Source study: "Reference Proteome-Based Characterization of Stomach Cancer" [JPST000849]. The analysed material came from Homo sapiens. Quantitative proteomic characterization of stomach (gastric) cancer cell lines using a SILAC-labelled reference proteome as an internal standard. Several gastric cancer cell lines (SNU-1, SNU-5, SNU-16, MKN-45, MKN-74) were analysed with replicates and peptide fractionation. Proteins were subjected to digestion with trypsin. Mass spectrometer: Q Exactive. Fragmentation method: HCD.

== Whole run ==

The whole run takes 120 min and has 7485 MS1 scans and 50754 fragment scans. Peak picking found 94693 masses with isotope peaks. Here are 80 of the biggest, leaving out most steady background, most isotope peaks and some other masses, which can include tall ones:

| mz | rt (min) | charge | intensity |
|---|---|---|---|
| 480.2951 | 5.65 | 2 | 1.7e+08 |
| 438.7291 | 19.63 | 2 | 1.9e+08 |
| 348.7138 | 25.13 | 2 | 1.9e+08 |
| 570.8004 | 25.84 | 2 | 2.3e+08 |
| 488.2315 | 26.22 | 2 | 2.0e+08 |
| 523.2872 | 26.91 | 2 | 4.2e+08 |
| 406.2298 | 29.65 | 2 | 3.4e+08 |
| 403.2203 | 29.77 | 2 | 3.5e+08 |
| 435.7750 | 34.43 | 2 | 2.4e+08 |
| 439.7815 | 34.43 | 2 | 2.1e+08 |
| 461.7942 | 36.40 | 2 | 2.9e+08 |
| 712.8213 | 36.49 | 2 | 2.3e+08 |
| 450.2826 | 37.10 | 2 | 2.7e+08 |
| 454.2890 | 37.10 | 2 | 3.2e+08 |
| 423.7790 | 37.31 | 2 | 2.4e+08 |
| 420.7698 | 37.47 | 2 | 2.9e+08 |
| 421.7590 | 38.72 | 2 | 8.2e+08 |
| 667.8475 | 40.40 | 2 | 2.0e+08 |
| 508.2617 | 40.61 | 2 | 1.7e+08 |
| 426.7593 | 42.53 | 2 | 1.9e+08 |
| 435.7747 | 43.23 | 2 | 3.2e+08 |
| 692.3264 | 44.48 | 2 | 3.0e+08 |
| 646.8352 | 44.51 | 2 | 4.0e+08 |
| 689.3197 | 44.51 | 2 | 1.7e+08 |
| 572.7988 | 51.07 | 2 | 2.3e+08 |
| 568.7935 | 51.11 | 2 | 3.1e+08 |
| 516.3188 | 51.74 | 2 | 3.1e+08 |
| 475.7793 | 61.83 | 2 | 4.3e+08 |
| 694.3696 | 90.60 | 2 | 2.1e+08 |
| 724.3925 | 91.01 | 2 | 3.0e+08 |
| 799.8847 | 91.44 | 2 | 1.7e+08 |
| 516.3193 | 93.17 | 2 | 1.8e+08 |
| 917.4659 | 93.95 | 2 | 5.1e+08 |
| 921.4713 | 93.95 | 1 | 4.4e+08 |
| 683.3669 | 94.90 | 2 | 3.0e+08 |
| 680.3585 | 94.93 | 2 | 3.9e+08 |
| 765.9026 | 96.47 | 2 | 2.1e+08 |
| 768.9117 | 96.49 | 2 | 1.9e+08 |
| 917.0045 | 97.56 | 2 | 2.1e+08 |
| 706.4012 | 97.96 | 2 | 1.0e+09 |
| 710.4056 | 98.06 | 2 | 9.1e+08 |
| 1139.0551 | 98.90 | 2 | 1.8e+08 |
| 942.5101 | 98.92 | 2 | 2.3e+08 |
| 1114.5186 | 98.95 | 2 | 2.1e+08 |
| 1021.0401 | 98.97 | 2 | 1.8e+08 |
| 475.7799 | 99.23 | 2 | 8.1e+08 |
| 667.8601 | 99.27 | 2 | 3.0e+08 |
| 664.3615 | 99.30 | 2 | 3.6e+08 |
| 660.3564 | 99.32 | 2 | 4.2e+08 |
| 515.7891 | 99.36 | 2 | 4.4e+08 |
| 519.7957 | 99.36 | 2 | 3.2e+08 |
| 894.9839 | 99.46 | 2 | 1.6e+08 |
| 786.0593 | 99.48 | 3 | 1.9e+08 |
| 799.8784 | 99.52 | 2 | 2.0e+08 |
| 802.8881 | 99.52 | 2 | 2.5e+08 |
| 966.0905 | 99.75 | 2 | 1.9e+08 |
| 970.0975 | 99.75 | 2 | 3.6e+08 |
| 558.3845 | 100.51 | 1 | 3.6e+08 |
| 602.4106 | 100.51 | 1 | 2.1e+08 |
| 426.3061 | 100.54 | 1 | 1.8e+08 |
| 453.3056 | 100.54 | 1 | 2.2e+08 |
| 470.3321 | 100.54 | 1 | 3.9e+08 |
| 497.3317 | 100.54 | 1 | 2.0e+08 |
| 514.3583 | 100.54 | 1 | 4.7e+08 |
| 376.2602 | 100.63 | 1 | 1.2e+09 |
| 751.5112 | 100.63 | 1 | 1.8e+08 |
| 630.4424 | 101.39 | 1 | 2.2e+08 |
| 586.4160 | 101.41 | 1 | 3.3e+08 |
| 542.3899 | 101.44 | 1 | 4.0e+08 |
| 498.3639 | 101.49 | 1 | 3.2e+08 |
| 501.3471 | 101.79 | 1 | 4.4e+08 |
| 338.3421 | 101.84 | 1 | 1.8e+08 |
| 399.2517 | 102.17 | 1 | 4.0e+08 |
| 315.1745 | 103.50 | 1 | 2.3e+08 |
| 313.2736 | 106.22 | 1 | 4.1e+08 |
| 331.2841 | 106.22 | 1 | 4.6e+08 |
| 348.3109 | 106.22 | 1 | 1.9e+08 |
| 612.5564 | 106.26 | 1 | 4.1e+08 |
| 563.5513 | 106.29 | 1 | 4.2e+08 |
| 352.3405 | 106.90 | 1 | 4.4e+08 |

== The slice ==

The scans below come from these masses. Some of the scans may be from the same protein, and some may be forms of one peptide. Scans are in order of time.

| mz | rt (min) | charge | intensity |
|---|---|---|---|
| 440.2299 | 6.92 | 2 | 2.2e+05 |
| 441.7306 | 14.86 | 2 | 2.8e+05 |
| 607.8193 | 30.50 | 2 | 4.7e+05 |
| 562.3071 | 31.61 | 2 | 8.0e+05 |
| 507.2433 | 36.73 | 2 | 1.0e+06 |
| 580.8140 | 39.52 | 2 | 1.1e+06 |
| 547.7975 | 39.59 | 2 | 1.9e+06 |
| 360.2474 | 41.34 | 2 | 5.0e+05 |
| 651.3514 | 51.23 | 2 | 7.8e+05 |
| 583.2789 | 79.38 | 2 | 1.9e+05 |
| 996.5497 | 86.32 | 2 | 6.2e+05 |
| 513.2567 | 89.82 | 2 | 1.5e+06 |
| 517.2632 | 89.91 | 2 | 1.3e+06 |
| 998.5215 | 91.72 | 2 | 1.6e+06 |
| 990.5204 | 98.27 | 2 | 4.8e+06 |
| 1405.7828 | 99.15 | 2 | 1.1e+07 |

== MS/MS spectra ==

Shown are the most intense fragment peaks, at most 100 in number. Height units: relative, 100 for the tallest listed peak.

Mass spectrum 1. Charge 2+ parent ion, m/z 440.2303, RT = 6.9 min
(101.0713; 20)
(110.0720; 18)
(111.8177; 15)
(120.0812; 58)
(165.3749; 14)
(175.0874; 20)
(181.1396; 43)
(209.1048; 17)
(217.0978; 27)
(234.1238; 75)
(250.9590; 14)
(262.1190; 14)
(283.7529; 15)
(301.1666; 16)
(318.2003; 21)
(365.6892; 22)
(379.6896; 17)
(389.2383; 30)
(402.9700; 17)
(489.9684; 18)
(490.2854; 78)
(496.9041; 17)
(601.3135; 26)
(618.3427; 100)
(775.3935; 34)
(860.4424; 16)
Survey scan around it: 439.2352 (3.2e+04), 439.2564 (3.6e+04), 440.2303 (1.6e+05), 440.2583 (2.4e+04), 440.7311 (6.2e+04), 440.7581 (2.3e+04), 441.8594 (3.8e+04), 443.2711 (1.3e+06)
Fragment assignments: 181.1396 y1 +R[+6.0201]; 318.2003 y2 +H; 389.2383 y3 +A; 490.2854 y4 +T; 618.3427 y5 +Q; 262.1190 b2 +NF; 601.3135 y5-NH3; 234.1238 a2; 209.1048 AH internal; 101.0713 imm(Q); 110.0720 imm(H); 120.0812 imm(F)
Call: NFQTAHR[+6.0201]
Chance of being right: 99%

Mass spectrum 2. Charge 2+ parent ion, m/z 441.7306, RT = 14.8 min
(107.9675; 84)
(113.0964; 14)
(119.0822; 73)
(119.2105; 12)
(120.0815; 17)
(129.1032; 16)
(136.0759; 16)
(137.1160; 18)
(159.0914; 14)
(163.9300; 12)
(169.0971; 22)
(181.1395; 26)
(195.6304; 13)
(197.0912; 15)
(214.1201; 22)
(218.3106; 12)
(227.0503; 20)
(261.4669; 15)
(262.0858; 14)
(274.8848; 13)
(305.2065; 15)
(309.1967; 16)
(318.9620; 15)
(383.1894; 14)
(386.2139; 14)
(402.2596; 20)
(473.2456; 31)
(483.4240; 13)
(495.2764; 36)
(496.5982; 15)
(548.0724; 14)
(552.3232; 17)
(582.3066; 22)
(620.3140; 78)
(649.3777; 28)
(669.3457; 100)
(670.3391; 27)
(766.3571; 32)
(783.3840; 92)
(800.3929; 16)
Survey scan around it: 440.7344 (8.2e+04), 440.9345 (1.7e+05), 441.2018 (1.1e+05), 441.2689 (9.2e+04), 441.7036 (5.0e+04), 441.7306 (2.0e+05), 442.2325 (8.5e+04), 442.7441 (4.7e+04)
Fragment assignments: 181.1395 y1 +R[+6.0201]; 309.1967 y2 +Q; 495.2764 y3 +W; 582.3066 y4 +S; 669.3457 y5 +S; 783.3840 y6 +N; 214.1201 b2 +VN; 766.3571 y6-NH3; 383.1894 y6-H2O++; 197.0912 b2-NH3; 159.0914 imm(W)
Call: VNSSWQR[+6.0201]
Chance of being right: 99%

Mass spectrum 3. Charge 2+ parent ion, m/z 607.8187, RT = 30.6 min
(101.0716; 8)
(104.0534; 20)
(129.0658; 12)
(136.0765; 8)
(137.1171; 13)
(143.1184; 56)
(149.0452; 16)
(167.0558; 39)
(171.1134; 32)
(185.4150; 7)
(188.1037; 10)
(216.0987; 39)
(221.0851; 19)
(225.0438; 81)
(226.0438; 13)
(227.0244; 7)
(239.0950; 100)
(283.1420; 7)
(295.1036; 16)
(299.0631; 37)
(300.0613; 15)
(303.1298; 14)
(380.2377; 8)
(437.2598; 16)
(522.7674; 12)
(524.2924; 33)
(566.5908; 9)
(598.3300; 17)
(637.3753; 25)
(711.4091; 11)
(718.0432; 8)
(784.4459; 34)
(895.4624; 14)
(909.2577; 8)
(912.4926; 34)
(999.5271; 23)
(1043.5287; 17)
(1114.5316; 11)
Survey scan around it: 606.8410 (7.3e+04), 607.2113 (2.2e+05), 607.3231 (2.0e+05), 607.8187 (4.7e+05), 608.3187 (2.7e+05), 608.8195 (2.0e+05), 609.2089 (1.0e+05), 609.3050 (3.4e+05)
Fragment assignments: 380.2377 y3 +PQK[+8.0142]; 437.2598 y4 +G; 524.2924 y5 +S; 637.3753 y6 +L; 784.4459 y7 +F; 999.5271 y9 +SQ; 216.0987 b2 +TN; 303.1298 b3 +S; 137.1171 y1-H2O; 188.1037 a2; 283.1420 GPQ internal; 101.0716 imm(Q)
Call: TNSQFLSGPQK[+8.0142]
Chance of being right: 99%

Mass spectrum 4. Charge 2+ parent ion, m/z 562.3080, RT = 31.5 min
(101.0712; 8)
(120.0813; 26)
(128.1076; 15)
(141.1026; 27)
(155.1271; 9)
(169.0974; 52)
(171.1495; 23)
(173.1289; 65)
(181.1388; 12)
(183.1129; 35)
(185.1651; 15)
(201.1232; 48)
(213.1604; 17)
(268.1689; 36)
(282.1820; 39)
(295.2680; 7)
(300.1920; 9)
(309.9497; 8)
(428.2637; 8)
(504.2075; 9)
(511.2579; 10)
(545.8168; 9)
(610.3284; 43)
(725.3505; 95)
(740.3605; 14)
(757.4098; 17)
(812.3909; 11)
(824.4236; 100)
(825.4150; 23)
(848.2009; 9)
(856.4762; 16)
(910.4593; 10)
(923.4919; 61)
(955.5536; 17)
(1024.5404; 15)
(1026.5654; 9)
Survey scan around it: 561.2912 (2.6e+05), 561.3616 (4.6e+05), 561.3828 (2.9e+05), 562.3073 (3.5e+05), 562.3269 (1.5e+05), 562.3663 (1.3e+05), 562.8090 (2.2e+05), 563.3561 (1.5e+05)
Fragment assignments: 181.1388 y1 +R[+6.0201]; 268.1689 y2 +S; 511.2579 y4 +NE; 610.3284 y5 +V; 725.3505 y6 +D; 824.4236 y7 +V; 923.4919 y8 +V; 1024.5404 y9 +T; 201.1232 b2 +VT; 300.1920 b3 +V; 183.1129 b2-H2O; 282.1820 b3-H2O; 173.1289 a2
Call: VTVVDVNESR[+6.0201]
Chance of being right: 99%

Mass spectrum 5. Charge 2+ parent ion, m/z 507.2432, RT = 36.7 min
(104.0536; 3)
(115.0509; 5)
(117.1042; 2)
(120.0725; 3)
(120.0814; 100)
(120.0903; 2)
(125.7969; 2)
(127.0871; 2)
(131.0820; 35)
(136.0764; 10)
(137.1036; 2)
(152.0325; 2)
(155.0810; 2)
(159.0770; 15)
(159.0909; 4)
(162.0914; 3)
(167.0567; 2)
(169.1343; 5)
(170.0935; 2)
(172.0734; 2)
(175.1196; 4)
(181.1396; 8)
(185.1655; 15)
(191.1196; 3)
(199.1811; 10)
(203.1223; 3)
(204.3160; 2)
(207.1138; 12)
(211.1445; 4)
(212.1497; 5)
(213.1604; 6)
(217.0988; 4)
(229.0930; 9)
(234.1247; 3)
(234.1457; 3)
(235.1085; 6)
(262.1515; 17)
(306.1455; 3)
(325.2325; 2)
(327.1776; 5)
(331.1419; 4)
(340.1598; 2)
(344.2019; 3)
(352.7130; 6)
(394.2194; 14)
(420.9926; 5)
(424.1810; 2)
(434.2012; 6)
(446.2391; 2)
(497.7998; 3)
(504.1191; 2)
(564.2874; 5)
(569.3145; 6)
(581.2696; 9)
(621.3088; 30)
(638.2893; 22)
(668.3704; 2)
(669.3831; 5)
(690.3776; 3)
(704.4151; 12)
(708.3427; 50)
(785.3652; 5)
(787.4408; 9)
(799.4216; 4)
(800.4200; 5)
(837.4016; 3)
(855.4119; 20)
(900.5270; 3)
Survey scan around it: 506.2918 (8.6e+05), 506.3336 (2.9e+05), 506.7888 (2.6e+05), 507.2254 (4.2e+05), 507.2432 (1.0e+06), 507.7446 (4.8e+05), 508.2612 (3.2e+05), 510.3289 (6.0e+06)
Fragment assignments: 181.1396 y1 +R[+6.0201]; 344.2019 y2 +Y; 564.2874 y4 +GY; 621.3088 y5 +G; 708.3427 y6 +S; 855.4119 y7 +F; 159.0770 b2 +SA; 306.1455 b3 +F; 327.1776 y2-NH3; 837.4016 y7-H2O; 131.0820 a2; 115.0509 GG internal; 207.1138 FS-CO internal; 217.0988 FS-H2O internal; 235.1085 FS internal; 120.0814 imm(F); 136.0764 imm(Y)
Call: SAFSGGYYR[+6.0201]
Chance of being right: 99%

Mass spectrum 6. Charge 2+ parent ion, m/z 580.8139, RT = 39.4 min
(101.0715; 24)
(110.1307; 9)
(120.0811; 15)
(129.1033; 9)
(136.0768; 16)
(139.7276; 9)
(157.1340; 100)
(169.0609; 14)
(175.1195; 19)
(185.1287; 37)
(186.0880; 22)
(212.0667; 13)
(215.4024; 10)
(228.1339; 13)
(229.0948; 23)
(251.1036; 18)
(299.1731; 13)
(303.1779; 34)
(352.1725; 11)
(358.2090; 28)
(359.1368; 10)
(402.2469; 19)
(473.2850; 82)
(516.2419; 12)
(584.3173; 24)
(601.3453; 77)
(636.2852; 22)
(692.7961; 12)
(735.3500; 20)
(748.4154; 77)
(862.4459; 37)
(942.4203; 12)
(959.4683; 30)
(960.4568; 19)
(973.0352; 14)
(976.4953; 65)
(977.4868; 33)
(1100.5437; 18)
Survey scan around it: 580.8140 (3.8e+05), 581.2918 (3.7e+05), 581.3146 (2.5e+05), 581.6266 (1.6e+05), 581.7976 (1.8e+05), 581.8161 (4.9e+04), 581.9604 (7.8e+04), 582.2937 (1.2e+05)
Fragment assignments: 175.1195 y1 +R; 303.1779 y2 +Q; 402.2469 y3 +V; 473.2850 y4 +A; 601.3453 y5 +Q; 748.4154 y6 +F; 862.4459 y7 +N; 976.4953 y8 +N; 185.1287 b2 +AL; 299.1731 b3 +N; 584.3173 y5-NH3; 959.4683 y8-NH3; 157.1340 a2; 228.1339 LN internal; 229.0948 NN internal; 101.0715 imm(Q); 120.0811 imm(F)
Call: ALNNFQAVQR
Chance of being right: 99%

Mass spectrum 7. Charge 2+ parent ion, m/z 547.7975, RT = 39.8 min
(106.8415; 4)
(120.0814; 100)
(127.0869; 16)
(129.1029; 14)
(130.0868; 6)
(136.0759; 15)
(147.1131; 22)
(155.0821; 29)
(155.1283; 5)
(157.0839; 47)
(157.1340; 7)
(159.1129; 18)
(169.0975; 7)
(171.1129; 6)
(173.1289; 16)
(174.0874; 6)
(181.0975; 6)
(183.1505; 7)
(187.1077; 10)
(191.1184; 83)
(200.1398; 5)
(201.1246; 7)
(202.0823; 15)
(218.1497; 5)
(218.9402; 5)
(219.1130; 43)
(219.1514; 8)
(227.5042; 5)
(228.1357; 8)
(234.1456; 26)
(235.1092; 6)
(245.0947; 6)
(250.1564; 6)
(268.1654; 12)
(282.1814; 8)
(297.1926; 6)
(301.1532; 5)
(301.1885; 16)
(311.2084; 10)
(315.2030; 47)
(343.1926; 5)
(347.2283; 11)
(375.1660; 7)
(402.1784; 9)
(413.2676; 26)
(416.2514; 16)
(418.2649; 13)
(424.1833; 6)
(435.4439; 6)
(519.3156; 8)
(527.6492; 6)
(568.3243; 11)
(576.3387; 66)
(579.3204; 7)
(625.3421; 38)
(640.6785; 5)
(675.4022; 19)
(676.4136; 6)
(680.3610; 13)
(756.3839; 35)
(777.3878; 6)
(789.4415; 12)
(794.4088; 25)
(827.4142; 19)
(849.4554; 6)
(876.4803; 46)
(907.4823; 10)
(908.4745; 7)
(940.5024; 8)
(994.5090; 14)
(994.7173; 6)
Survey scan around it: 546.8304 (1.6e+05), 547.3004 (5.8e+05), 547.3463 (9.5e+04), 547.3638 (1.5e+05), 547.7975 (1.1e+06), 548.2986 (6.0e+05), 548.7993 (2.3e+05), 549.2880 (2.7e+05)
Fragment assignments: 147.1131 y1 +K; 234.1456 y2 +S; 347.2283 y3 +I; 418.2649 y4 +A; 519.3156 y5 +T; 576.3387 y6 +G; 675.4022 y7 +V; 789.4415 y8 +N; 876.4803 y9 +S; 219.1130 b2 +AF; 129.1029 y1-H2O; 130.0868 y1-NH3; 402.1784 b4-H2O; 191.1184 a2; 173.1289 IS-CO internal; 174.0874 SN-CO internal; 201.1246 IS internal; 202.0823 SN internal; 235.1092 FS internal; 301.1532 SNV internal; 120.0814 imm(F)
Call: AFSNVGTAISK
Chance of being right: 99%

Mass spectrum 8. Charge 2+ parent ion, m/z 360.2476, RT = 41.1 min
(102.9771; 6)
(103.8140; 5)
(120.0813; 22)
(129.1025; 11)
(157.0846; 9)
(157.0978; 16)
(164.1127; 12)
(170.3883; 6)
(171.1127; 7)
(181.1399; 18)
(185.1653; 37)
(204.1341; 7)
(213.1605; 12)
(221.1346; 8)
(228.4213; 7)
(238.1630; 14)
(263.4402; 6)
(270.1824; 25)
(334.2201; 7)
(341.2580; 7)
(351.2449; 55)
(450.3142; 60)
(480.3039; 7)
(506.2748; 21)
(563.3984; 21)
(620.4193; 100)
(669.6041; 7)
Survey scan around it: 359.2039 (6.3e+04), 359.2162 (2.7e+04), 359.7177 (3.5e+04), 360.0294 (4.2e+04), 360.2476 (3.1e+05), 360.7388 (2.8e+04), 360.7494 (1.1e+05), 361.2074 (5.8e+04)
Fragment assignments: 181.1399 y1 +R[+6.0201]; 238.1630 y2 +G; 351.2449 y3 +I; 450.3142 y4 +V; 563.3984 y5 +L; 620.4193 y6 +G; 157.0978 b2 +VG; 270.1824 b3 +L; 164.1127 y1-NH3; 221.1346 y2-NH3; 334.2201 y3-NH3; 129.1025 a2; 171.1127 GL internal; 185.1653 LV-CO internal; 213.1605 LV internal
Call: VGLVIGR[+6.0201]
Chance of being right: 50%
Other possibilities: VGIVIGR[+6.0201] (50%)
These differ only by I and L, which have the same mass.

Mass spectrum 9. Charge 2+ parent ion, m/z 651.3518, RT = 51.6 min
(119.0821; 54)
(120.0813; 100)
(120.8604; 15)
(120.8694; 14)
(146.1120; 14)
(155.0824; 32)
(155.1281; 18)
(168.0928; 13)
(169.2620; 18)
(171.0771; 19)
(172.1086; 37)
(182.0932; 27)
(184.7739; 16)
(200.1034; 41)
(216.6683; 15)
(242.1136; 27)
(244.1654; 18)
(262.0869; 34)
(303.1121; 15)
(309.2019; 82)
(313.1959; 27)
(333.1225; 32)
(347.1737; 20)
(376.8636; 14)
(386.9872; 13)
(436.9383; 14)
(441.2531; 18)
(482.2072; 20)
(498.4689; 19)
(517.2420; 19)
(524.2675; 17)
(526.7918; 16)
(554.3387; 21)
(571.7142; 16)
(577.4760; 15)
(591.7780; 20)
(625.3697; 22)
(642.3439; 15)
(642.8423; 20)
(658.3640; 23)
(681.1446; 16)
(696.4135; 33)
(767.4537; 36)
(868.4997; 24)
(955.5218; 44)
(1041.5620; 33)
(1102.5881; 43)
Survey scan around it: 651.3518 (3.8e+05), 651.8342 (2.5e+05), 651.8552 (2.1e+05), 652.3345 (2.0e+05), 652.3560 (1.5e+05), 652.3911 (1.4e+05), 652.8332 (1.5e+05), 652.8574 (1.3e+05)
Fragment assignments: 155.1281 y1 +K[+8.0142]; 313.1959 y3 +SA; 441.2531 y4 +Q; 554.3387 y5 +L; 625.3697 y6 +A; 696.4135 y7 +A; 767.4537 y8 +A; 868.4997 y9 +T; 955.5218 y10 +S; 1102.5881 y11 +F; 200.1034 b2 +QA; 347.1737 b3 +F; 182.0932 b2-H2O; 517.2420 b5-H2O; 172.1086 a2; 642.3439 prec-H2O++; 642.8423 prec-NH3++; 120.0813 imm(F)
Call: QAFSTAAALQSAK[+8.0142]
Chance of being right: 99%

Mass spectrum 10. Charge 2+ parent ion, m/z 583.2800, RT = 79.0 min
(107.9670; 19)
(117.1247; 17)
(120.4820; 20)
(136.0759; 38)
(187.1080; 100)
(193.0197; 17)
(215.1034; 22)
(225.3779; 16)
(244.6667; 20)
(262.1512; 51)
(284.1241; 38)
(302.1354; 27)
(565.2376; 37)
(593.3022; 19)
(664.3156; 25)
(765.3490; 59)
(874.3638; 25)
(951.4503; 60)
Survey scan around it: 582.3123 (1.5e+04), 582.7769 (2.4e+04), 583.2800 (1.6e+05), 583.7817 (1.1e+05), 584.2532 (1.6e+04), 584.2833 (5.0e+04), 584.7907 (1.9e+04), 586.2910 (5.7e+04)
Fragment assignments: 262.1512 y2 +SR; 565.2376 y5 +GMD; 664.3156 y6 +V; 765.3490 y7 +T; 951.4503 y9 +SV; 215.1034 b2 +DV; 302.1354 b3 +S; 284.1241 b3-H2O; 187.1080 a2
Call: DVSVTVGMDSR
Chance of being right: 99%

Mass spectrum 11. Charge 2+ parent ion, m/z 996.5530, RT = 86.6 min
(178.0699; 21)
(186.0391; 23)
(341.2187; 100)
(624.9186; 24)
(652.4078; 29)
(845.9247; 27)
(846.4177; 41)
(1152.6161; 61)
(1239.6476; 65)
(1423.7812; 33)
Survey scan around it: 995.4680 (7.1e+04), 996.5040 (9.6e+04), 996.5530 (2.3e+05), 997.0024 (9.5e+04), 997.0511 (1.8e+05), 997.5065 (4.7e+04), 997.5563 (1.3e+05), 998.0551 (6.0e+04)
Fragment assignments: 1152.6161 y9; 341.2187 b3 +LQV
Call: LQVKQNQHEELQNVRK picked at isotope +1
Chance of being right: 35%

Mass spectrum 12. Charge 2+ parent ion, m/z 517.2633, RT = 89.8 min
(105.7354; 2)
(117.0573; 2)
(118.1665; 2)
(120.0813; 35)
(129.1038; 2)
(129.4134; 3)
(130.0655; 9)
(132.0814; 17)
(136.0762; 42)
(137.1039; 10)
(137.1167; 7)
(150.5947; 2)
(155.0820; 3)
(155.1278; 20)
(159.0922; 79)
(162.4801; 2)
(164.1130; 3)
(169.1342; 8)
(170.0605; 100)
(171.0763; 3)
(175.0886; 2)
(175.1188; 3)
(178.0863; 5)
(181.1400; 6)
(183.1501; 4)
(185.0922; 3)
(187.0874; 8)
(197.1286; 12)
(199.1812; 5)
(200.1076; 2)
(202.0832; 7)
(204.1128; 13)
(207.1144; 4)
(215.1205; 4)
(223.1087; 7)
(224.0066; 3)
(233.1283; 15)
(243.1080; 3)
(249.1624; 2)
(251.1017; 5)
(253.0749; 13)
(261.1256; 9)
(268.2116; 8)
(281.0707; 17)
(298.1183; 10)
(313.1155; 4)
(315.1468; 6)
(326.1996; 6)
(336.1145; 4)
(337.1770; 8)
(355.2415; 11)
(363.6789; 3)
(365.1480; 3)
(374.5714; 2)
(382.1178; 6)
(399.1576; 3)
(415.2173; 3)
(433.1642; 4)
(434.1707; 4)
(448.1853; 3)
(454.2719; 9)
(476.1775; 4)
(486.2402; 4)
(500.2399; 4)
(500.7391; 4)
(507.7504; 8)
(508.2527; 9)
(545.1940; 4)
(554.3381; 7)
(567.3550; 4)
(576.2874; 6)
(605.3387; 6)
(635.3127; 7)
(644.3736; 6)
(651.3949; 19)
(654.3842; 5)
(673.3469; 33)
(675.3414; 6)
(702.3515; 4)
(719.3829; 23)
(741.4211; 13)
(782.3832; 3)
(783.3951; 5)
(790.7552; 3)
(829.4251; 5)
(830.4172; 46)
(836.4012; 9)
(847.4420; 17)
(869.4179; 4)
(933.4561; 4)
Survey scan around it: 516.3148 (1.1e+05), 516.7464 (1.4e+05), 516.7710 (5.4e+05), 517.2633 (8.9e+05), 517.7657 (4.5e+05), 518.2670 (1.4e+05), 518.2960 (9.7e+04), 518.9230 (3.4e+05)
Fragment assignments: 155.1278 y1 +K[+8.0142]; 268.2116 y2 +I; 355.2415 y3 +S; 605.3387 y5 +SY; 719.3829 y6 +N; 847.4420 y7 +Q; 315.1468 b2 +WQ; 137.1167 y1-H2O; 702.3515 y6-NH3; 829.4251 y7-H2O; 830.4172 y7-NH3; 415.2173 y7-H2O++; 298.1183 b2-NH3; 508.2527 prec-H2O++; 365.1480 NSY internal; 136.0762 imm(Y); 159.0922 imm(W)
Call: WQNSYSIK[+8.0142]
Chance of being right: 99%

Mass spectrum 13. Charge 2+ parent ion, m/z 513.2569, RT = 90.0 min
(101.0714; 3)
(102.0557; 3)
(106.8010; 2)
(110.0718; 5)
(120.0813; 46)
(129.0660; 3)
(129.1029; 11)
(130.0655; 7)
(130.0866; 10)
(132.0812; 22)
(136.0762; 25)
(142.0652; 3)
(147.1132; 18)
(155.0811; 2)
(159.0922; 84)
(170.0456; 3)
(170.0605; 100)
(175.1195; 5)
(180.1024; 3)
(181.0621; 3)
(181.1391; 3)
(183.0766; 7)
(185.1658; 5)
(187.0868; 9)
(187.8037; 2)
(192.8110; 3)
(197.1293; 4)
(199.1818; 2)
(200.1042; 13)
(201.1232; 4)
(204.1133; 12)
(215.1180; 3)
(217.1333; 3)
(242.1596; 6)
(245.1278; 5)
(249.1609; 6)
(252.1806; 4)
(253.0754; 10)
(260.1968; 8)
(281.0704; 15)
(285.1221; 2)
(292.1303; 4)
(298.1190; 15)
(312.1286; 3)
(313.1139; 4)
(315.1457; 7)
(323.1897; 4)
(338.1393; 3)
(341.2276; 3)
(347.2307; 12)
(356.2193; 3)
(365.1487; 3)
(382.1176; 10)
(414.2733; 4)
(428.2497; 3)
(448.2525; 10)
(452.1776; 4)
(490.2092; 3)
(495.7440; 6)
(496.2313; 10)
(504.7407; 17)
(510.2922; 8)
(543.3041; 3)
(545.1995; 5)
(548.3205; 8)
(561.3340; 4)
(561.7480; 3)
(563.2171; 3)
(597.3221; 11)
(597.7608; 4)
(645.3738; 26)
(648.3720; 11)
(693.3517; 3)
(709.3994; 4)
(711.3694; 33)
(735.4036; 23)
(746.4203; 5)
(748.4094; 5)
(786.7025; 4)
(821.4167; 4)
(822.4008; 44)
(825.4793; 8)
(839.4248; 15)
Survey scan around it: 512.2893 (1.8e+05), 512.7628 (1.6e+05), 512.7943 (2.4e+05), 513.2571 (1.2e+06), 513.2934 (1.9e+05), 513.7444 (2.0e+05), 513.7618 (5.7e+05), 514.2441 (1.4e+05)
Relative to scan 12, this peptide measures about 8.01 Da lighter. Shared peaks include that scan's b2. Moved by the same mass: that scan's y1 to 147.1132, y2 to 260.1968, y3 to 347.2307, y5 to 597.3221, y6 to 711.3694.
Fragment assignments: 147.1132 y1 +K; 260.1968 y2 +I; 347.2307 y3 +S; 510.2922 y4 +Y; 597.3221 y5 +S; 711.3694 y6 +N; 839.4248 y7 +Q; 315.1457 b2 +WQ; 129.1029 y1-H2O; 130.0866 y1-NH3; 693.3517 y6-H2O; 821.4167 y7-H2O; 822.4008 y7-NH3; 298.1190 b2-NH3; 504.7407 prec-NH3++; 365.1487 NSY internal; 452.1776 NSYS internal; 101.0714 imm(Q); 136.0762 imm(Y); 159.0922 imm(W)
Call: WQNSYSIK
Chance of being right: 99%

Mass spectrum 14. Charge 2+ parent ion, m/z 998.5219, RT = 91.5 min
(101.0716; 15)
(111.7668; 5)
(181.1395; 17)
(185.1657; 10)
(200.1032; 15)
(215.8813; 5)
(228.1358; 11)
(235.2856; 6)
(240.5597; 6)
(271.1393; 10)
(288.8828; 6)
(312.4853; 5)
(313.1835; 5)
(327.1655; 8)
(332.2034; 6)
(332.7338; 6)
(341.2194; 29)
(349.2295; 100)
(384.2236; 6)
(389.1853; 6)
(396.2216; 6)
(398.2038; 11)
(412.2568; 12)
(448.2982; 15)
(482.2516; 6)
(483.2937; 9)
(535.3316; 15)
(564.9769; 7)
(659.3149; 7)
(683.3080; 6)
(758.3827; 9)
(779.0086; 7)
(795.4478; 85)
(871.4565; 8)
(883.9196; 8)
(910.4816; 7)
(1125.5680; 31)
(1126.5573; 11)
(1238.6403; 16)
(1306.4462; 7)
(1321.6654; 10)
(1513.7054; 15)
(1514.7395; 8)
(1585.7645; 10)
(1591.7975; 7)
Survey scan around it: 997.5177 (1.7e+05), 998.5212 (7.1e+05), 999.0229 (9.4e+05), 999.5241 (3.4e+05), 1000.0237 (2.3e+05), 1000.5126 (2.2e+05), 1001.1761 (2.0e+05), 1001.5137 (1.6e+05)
Fragment assignments: 181.1395 y1 +R[+6.0201]; 349.2295 y3 +PA; 448.2982 y4 +V; 535.3316 y5 +S; 795.4478 y7 +PY; 910.4816 y8 +D; 1125.5680 y10 +QS; 1238.6403 y11 +L; 341.2194 b3 +LVQ; 412.2568 b4 +A; 483.2937 b5 +A; 758.3827 b7 +QM[+15.9949]; 332.2034 y3-NH3; 185.1657 a2; 200.1032 QA internal; 228.1358 VQ internal; 271.1393 QAA internal; 389.1853 QM[+15.9949]L internal; 101.0716 imm(Q)
Call: LVQAAQM[+15.9949]LQSDPYSVPAR[+6.0201]
Chance of being right: 99%

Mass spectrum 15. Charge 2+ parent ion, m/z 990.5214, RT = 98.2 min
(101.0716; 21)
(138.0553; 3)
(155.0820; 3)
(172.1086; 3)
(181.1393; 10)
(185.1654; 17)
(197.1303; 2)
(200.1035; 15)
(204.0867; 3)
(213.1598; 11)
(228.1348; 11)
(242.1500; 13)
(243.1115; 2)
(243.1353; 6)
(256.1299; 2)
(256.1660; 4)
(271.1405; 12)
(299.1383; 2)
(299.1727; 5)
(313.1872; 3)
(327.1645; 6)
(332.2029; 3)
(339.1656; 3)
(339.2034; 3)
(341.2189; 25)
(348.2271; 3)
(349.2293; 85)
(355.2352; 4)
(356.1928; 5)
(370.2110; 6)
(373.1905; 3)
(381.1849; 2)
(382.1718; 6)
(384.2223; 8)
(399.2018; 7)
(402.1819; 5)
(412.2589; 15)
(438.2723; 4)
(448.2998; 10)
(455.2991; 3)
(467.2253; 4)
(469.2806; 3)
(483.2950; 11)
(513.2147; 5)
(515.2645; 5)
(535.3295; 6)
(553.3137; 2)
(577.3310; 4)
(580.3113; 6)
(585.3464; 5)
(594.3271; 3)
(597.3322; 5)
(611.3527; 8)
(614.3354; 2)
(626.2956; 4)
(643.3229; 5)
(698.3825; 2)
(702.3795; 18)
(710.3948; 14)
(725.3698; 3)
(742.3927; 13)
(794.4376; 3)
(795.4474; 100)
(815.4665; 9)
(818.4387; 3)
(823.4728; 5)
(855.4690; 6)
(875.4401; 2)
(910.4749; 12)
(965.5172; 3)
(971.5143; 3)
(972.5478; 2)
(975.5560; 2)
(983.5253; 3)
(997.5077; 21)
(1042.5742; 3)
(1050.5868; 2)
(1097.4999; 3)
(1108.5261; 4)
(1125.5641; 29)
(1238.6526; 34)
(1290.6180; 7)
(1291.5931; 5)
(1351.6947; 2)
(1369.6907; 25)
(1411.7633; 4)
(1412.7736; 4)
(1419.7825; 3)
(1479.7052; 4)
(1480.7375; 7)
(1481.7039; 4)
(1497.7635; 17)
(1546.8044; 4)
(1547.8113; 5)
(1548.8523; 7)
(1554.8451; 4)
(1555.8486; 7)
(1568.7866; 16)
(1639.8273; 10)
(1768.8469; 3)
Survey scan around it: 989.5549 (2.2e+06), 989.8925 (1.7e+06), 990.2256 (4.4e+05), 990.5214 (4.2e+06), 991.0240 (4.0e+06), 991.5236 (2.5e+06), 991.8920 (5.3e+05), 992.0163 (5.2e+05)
Compared with scan 14, the neutral mass is about 16.00 Da lighter. Shared peaks include that scan's y1, y3, y4, y5, y7, y8, y10 and y11. Shifted by that mass: scan 14's b7 to 742.3927.
Fragment assignments: 181.1393 y1 +R[+6.0201]; 349.2293 y3 +PA; 448.2998 y4 +V; 535.3295 y5 +S; 795.4474 y7 +PY; 910.4749 y8 +D; 997.5077 y9 +S; 1125.5641 y10 +Q; 1238.6526 y11 +L; 1369.6907 y12 +M; 1497.7635 y13 +Q; 1568.7866 y14 +A; 1639.8273 y15 +A; 213.1598 b2 +LV; 341.2189 b3 +Q; 412.2589 b4 +A; 483.2950 b5 +A; 611.3527 b6 +Q; 742.3927 b7 +M; 855.4690 b8 +L; 332.2029 y3-NH3; 1480.7375 y13-NH3; 875.4401 y16-H2O++; 594.3271 b6-NH3; 725.3698 b7-NH3; 965.5172 b9-H2O; 185.1654 a2; 455.2991 a5; 172.1086 QA-CO internal; 197.1303 VP internal; 200.1035 QA internal; 228.1348 VQ internal; 242.1500 LQ internal; 271.1405 QAA internal; 299.1727 VQA internal; 370.2110 VQAA internal; 373.1905 QML internal; 399.2018 QAAQ internal; 402.1819 AAQM internal; 101.0716 imm(Q)
Call: LVQAAQMLQSDPYSVPAR[+6.0201]
Chance of being right: 99%

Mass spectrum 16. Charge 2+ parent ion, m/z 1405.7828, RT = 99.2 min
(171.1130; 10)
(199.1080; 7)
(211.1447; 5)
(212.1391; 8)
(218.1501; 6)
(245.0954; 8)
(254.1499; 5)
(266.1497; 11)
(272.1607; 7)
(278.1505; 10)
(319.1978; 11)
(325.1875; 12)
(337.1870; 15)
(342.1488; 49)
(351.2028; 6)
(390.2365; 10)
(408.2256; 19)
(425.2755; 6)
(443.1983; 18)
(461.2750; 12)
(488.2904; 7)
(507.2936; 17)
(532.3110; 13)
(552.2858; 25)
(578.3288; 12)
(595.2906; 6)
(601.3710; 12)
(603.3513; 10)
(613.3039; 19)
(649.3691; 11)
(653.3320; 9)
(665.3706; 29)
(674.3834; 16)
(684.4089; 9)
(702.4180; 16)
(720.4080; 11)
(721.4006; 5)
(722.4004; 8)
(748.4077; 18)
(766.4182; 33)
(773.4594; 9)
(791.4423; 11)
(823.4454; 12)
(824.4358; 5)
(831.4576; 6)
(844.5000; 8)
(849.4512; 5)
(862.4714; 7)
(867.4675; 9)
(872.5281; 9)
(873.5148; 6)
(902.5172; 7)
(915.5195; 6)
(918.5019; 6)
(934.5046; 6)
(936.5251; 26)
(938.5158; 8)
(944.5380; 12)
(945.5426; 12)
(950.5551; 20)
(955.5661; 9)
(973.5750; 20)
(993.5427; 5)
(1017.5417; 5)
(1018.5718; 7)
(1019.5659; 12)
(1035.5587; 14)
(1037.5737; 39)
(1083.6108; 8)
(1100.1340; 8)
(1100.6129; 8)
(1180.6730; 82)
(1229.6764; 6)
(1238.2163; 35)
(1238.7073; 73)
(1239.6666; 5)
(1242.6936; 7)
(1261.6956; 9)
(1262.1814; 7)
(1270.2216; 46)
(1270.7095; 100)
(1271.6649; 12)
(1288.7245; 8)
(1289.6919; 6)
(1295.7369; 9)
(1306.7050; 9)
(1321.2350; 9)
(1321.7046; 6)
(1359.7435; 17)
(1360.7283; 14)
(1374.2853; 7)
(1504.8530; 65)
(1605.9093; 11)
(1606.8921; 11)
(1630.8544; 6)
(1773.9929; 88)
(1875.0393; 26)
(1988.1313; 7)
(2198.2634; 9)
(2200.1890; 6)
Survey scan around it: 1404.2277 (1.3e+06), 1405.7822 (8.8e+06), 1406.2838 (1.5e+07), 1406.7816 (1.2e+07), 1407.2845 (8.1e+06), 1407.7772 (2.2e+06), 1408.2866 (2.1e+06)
Fragment assignments: 218.1501 y2 +AK; 319.1978 y3 +T; 390.2365 y4 +A; 461.2750 y5 +A; 532.3110 y6 +A; 603.3513 y7 +A; 674.3834 y8 +A; 773.4594 y9 +V; 844.5000 y10 +A; 915.5195 y11 +A; 1083.6108 y13 +PA; 1180.6730 y14 +P; 1504.8530 y18; 1605.9093 y19 +T; 1773.9929 y21 +PA; 1875.0393 y22 +T; 1988.1313 y23 +L; 2198.2634 y25 +PL; 1270.2216 y28++ +PPM[+15.9949]; 171.1130 b2 +AV; 272.1607 b3 +T; 613.3039 b6 +PPM[+15.9949]; 823.4454 b8 +PL; 936.5251 b9 +L; 1037.5737 b10 +T; 1306.7050 b13 +PAT; 1261.6956 y28-NH3++; 254.1499 b3-H2O; 351.2028 b4-H2O; 595.2906 b6-H2O; 872.5281 b9-CH4SO; 918.5019 b9-H2O; 973.5750 b10-CH4SO; 1019.5659 b10-H2O; 266.1497 PPA internal; 325.1875 PGGL internal; 337.1870 PPAA internal; 342.1488 PPM[+15.9949] internal; 408.2256 PPAAA internal; 425.2755 PLLT internal; 443.1983 TPPM[+15.9949] internal; 507.2936 PPAAAV internal; 552.2858 PPM[+15.9949]PL internal; 665.3706 PPM[+15.9949]PLL internal
Call: AVTPPM[+15.9949]PLLTPATPGGLPPAAAVAAAAATAK
Chance of being right: 99%

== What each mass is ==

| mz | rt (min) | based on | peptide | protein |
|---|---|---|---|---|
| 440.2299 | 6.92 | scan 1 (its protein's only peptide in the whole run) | NFQTAHR[+6.0201] | PSIP1 (rests on one peptide) |
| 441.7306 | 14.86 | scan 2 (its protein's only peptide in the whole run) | VNSSWQR[+6.0201] | PLPBP (rests on one peptide) |
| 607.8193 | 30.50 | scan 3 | TNSQFLSGPQK[+8.0142] | UTP25 |
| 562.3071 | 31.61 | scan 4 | VTVVDVNESR[+6.0201] | UGDH |
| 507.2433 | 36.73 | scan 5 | SAFSGGYYR[+6.0201] | DNAJC19 |
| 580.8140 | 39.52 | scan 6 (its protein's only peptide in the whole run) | ALNNFQAVQR | STX12 (rests on one peptide) |
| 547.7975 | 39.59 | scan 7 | AFSNVGTAISK | TPD52L1 |
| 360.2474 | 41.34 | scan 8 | VGLVIGR[+6.0201] (I or L uncertain) | FUBP1 (or a close relative) |
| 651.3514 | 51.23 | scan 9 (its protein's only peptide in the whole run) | QAFSTAAALQSAK[+8.0142] | TBC1D4 (rests on one peptide) |
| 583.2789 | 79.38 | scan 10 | DVSVTVGMDSR | KRT80 (or a close relative), a contaminant |
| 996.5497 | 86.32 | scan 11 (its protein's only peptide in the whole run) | LQVKQNQHEELQNVRK picked at isotope +1 (only a guess) | ATL2, if the peptide is right (rests on one peptide) |
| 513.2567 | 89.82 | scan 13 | WQNSYSIK | UBE2V1 (or a close relative) |
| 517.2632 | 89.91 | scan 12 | WQNSYSIK[+8.0142] | UBE2V1 (or a close relative) |
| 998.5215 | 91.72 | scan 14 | LVQAAQM[+15.9949]LQSDPYSVPAR[+6.0201] | VCL |
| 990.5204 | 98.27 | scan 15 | LVQAAQMLQSDPYSVPAR[+6.0201] | VCL |
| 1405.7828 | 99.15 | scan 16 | AVTPPM[+15.9949]PLLTPATPGGLPPAAAVAAAAATAK | PUF60 |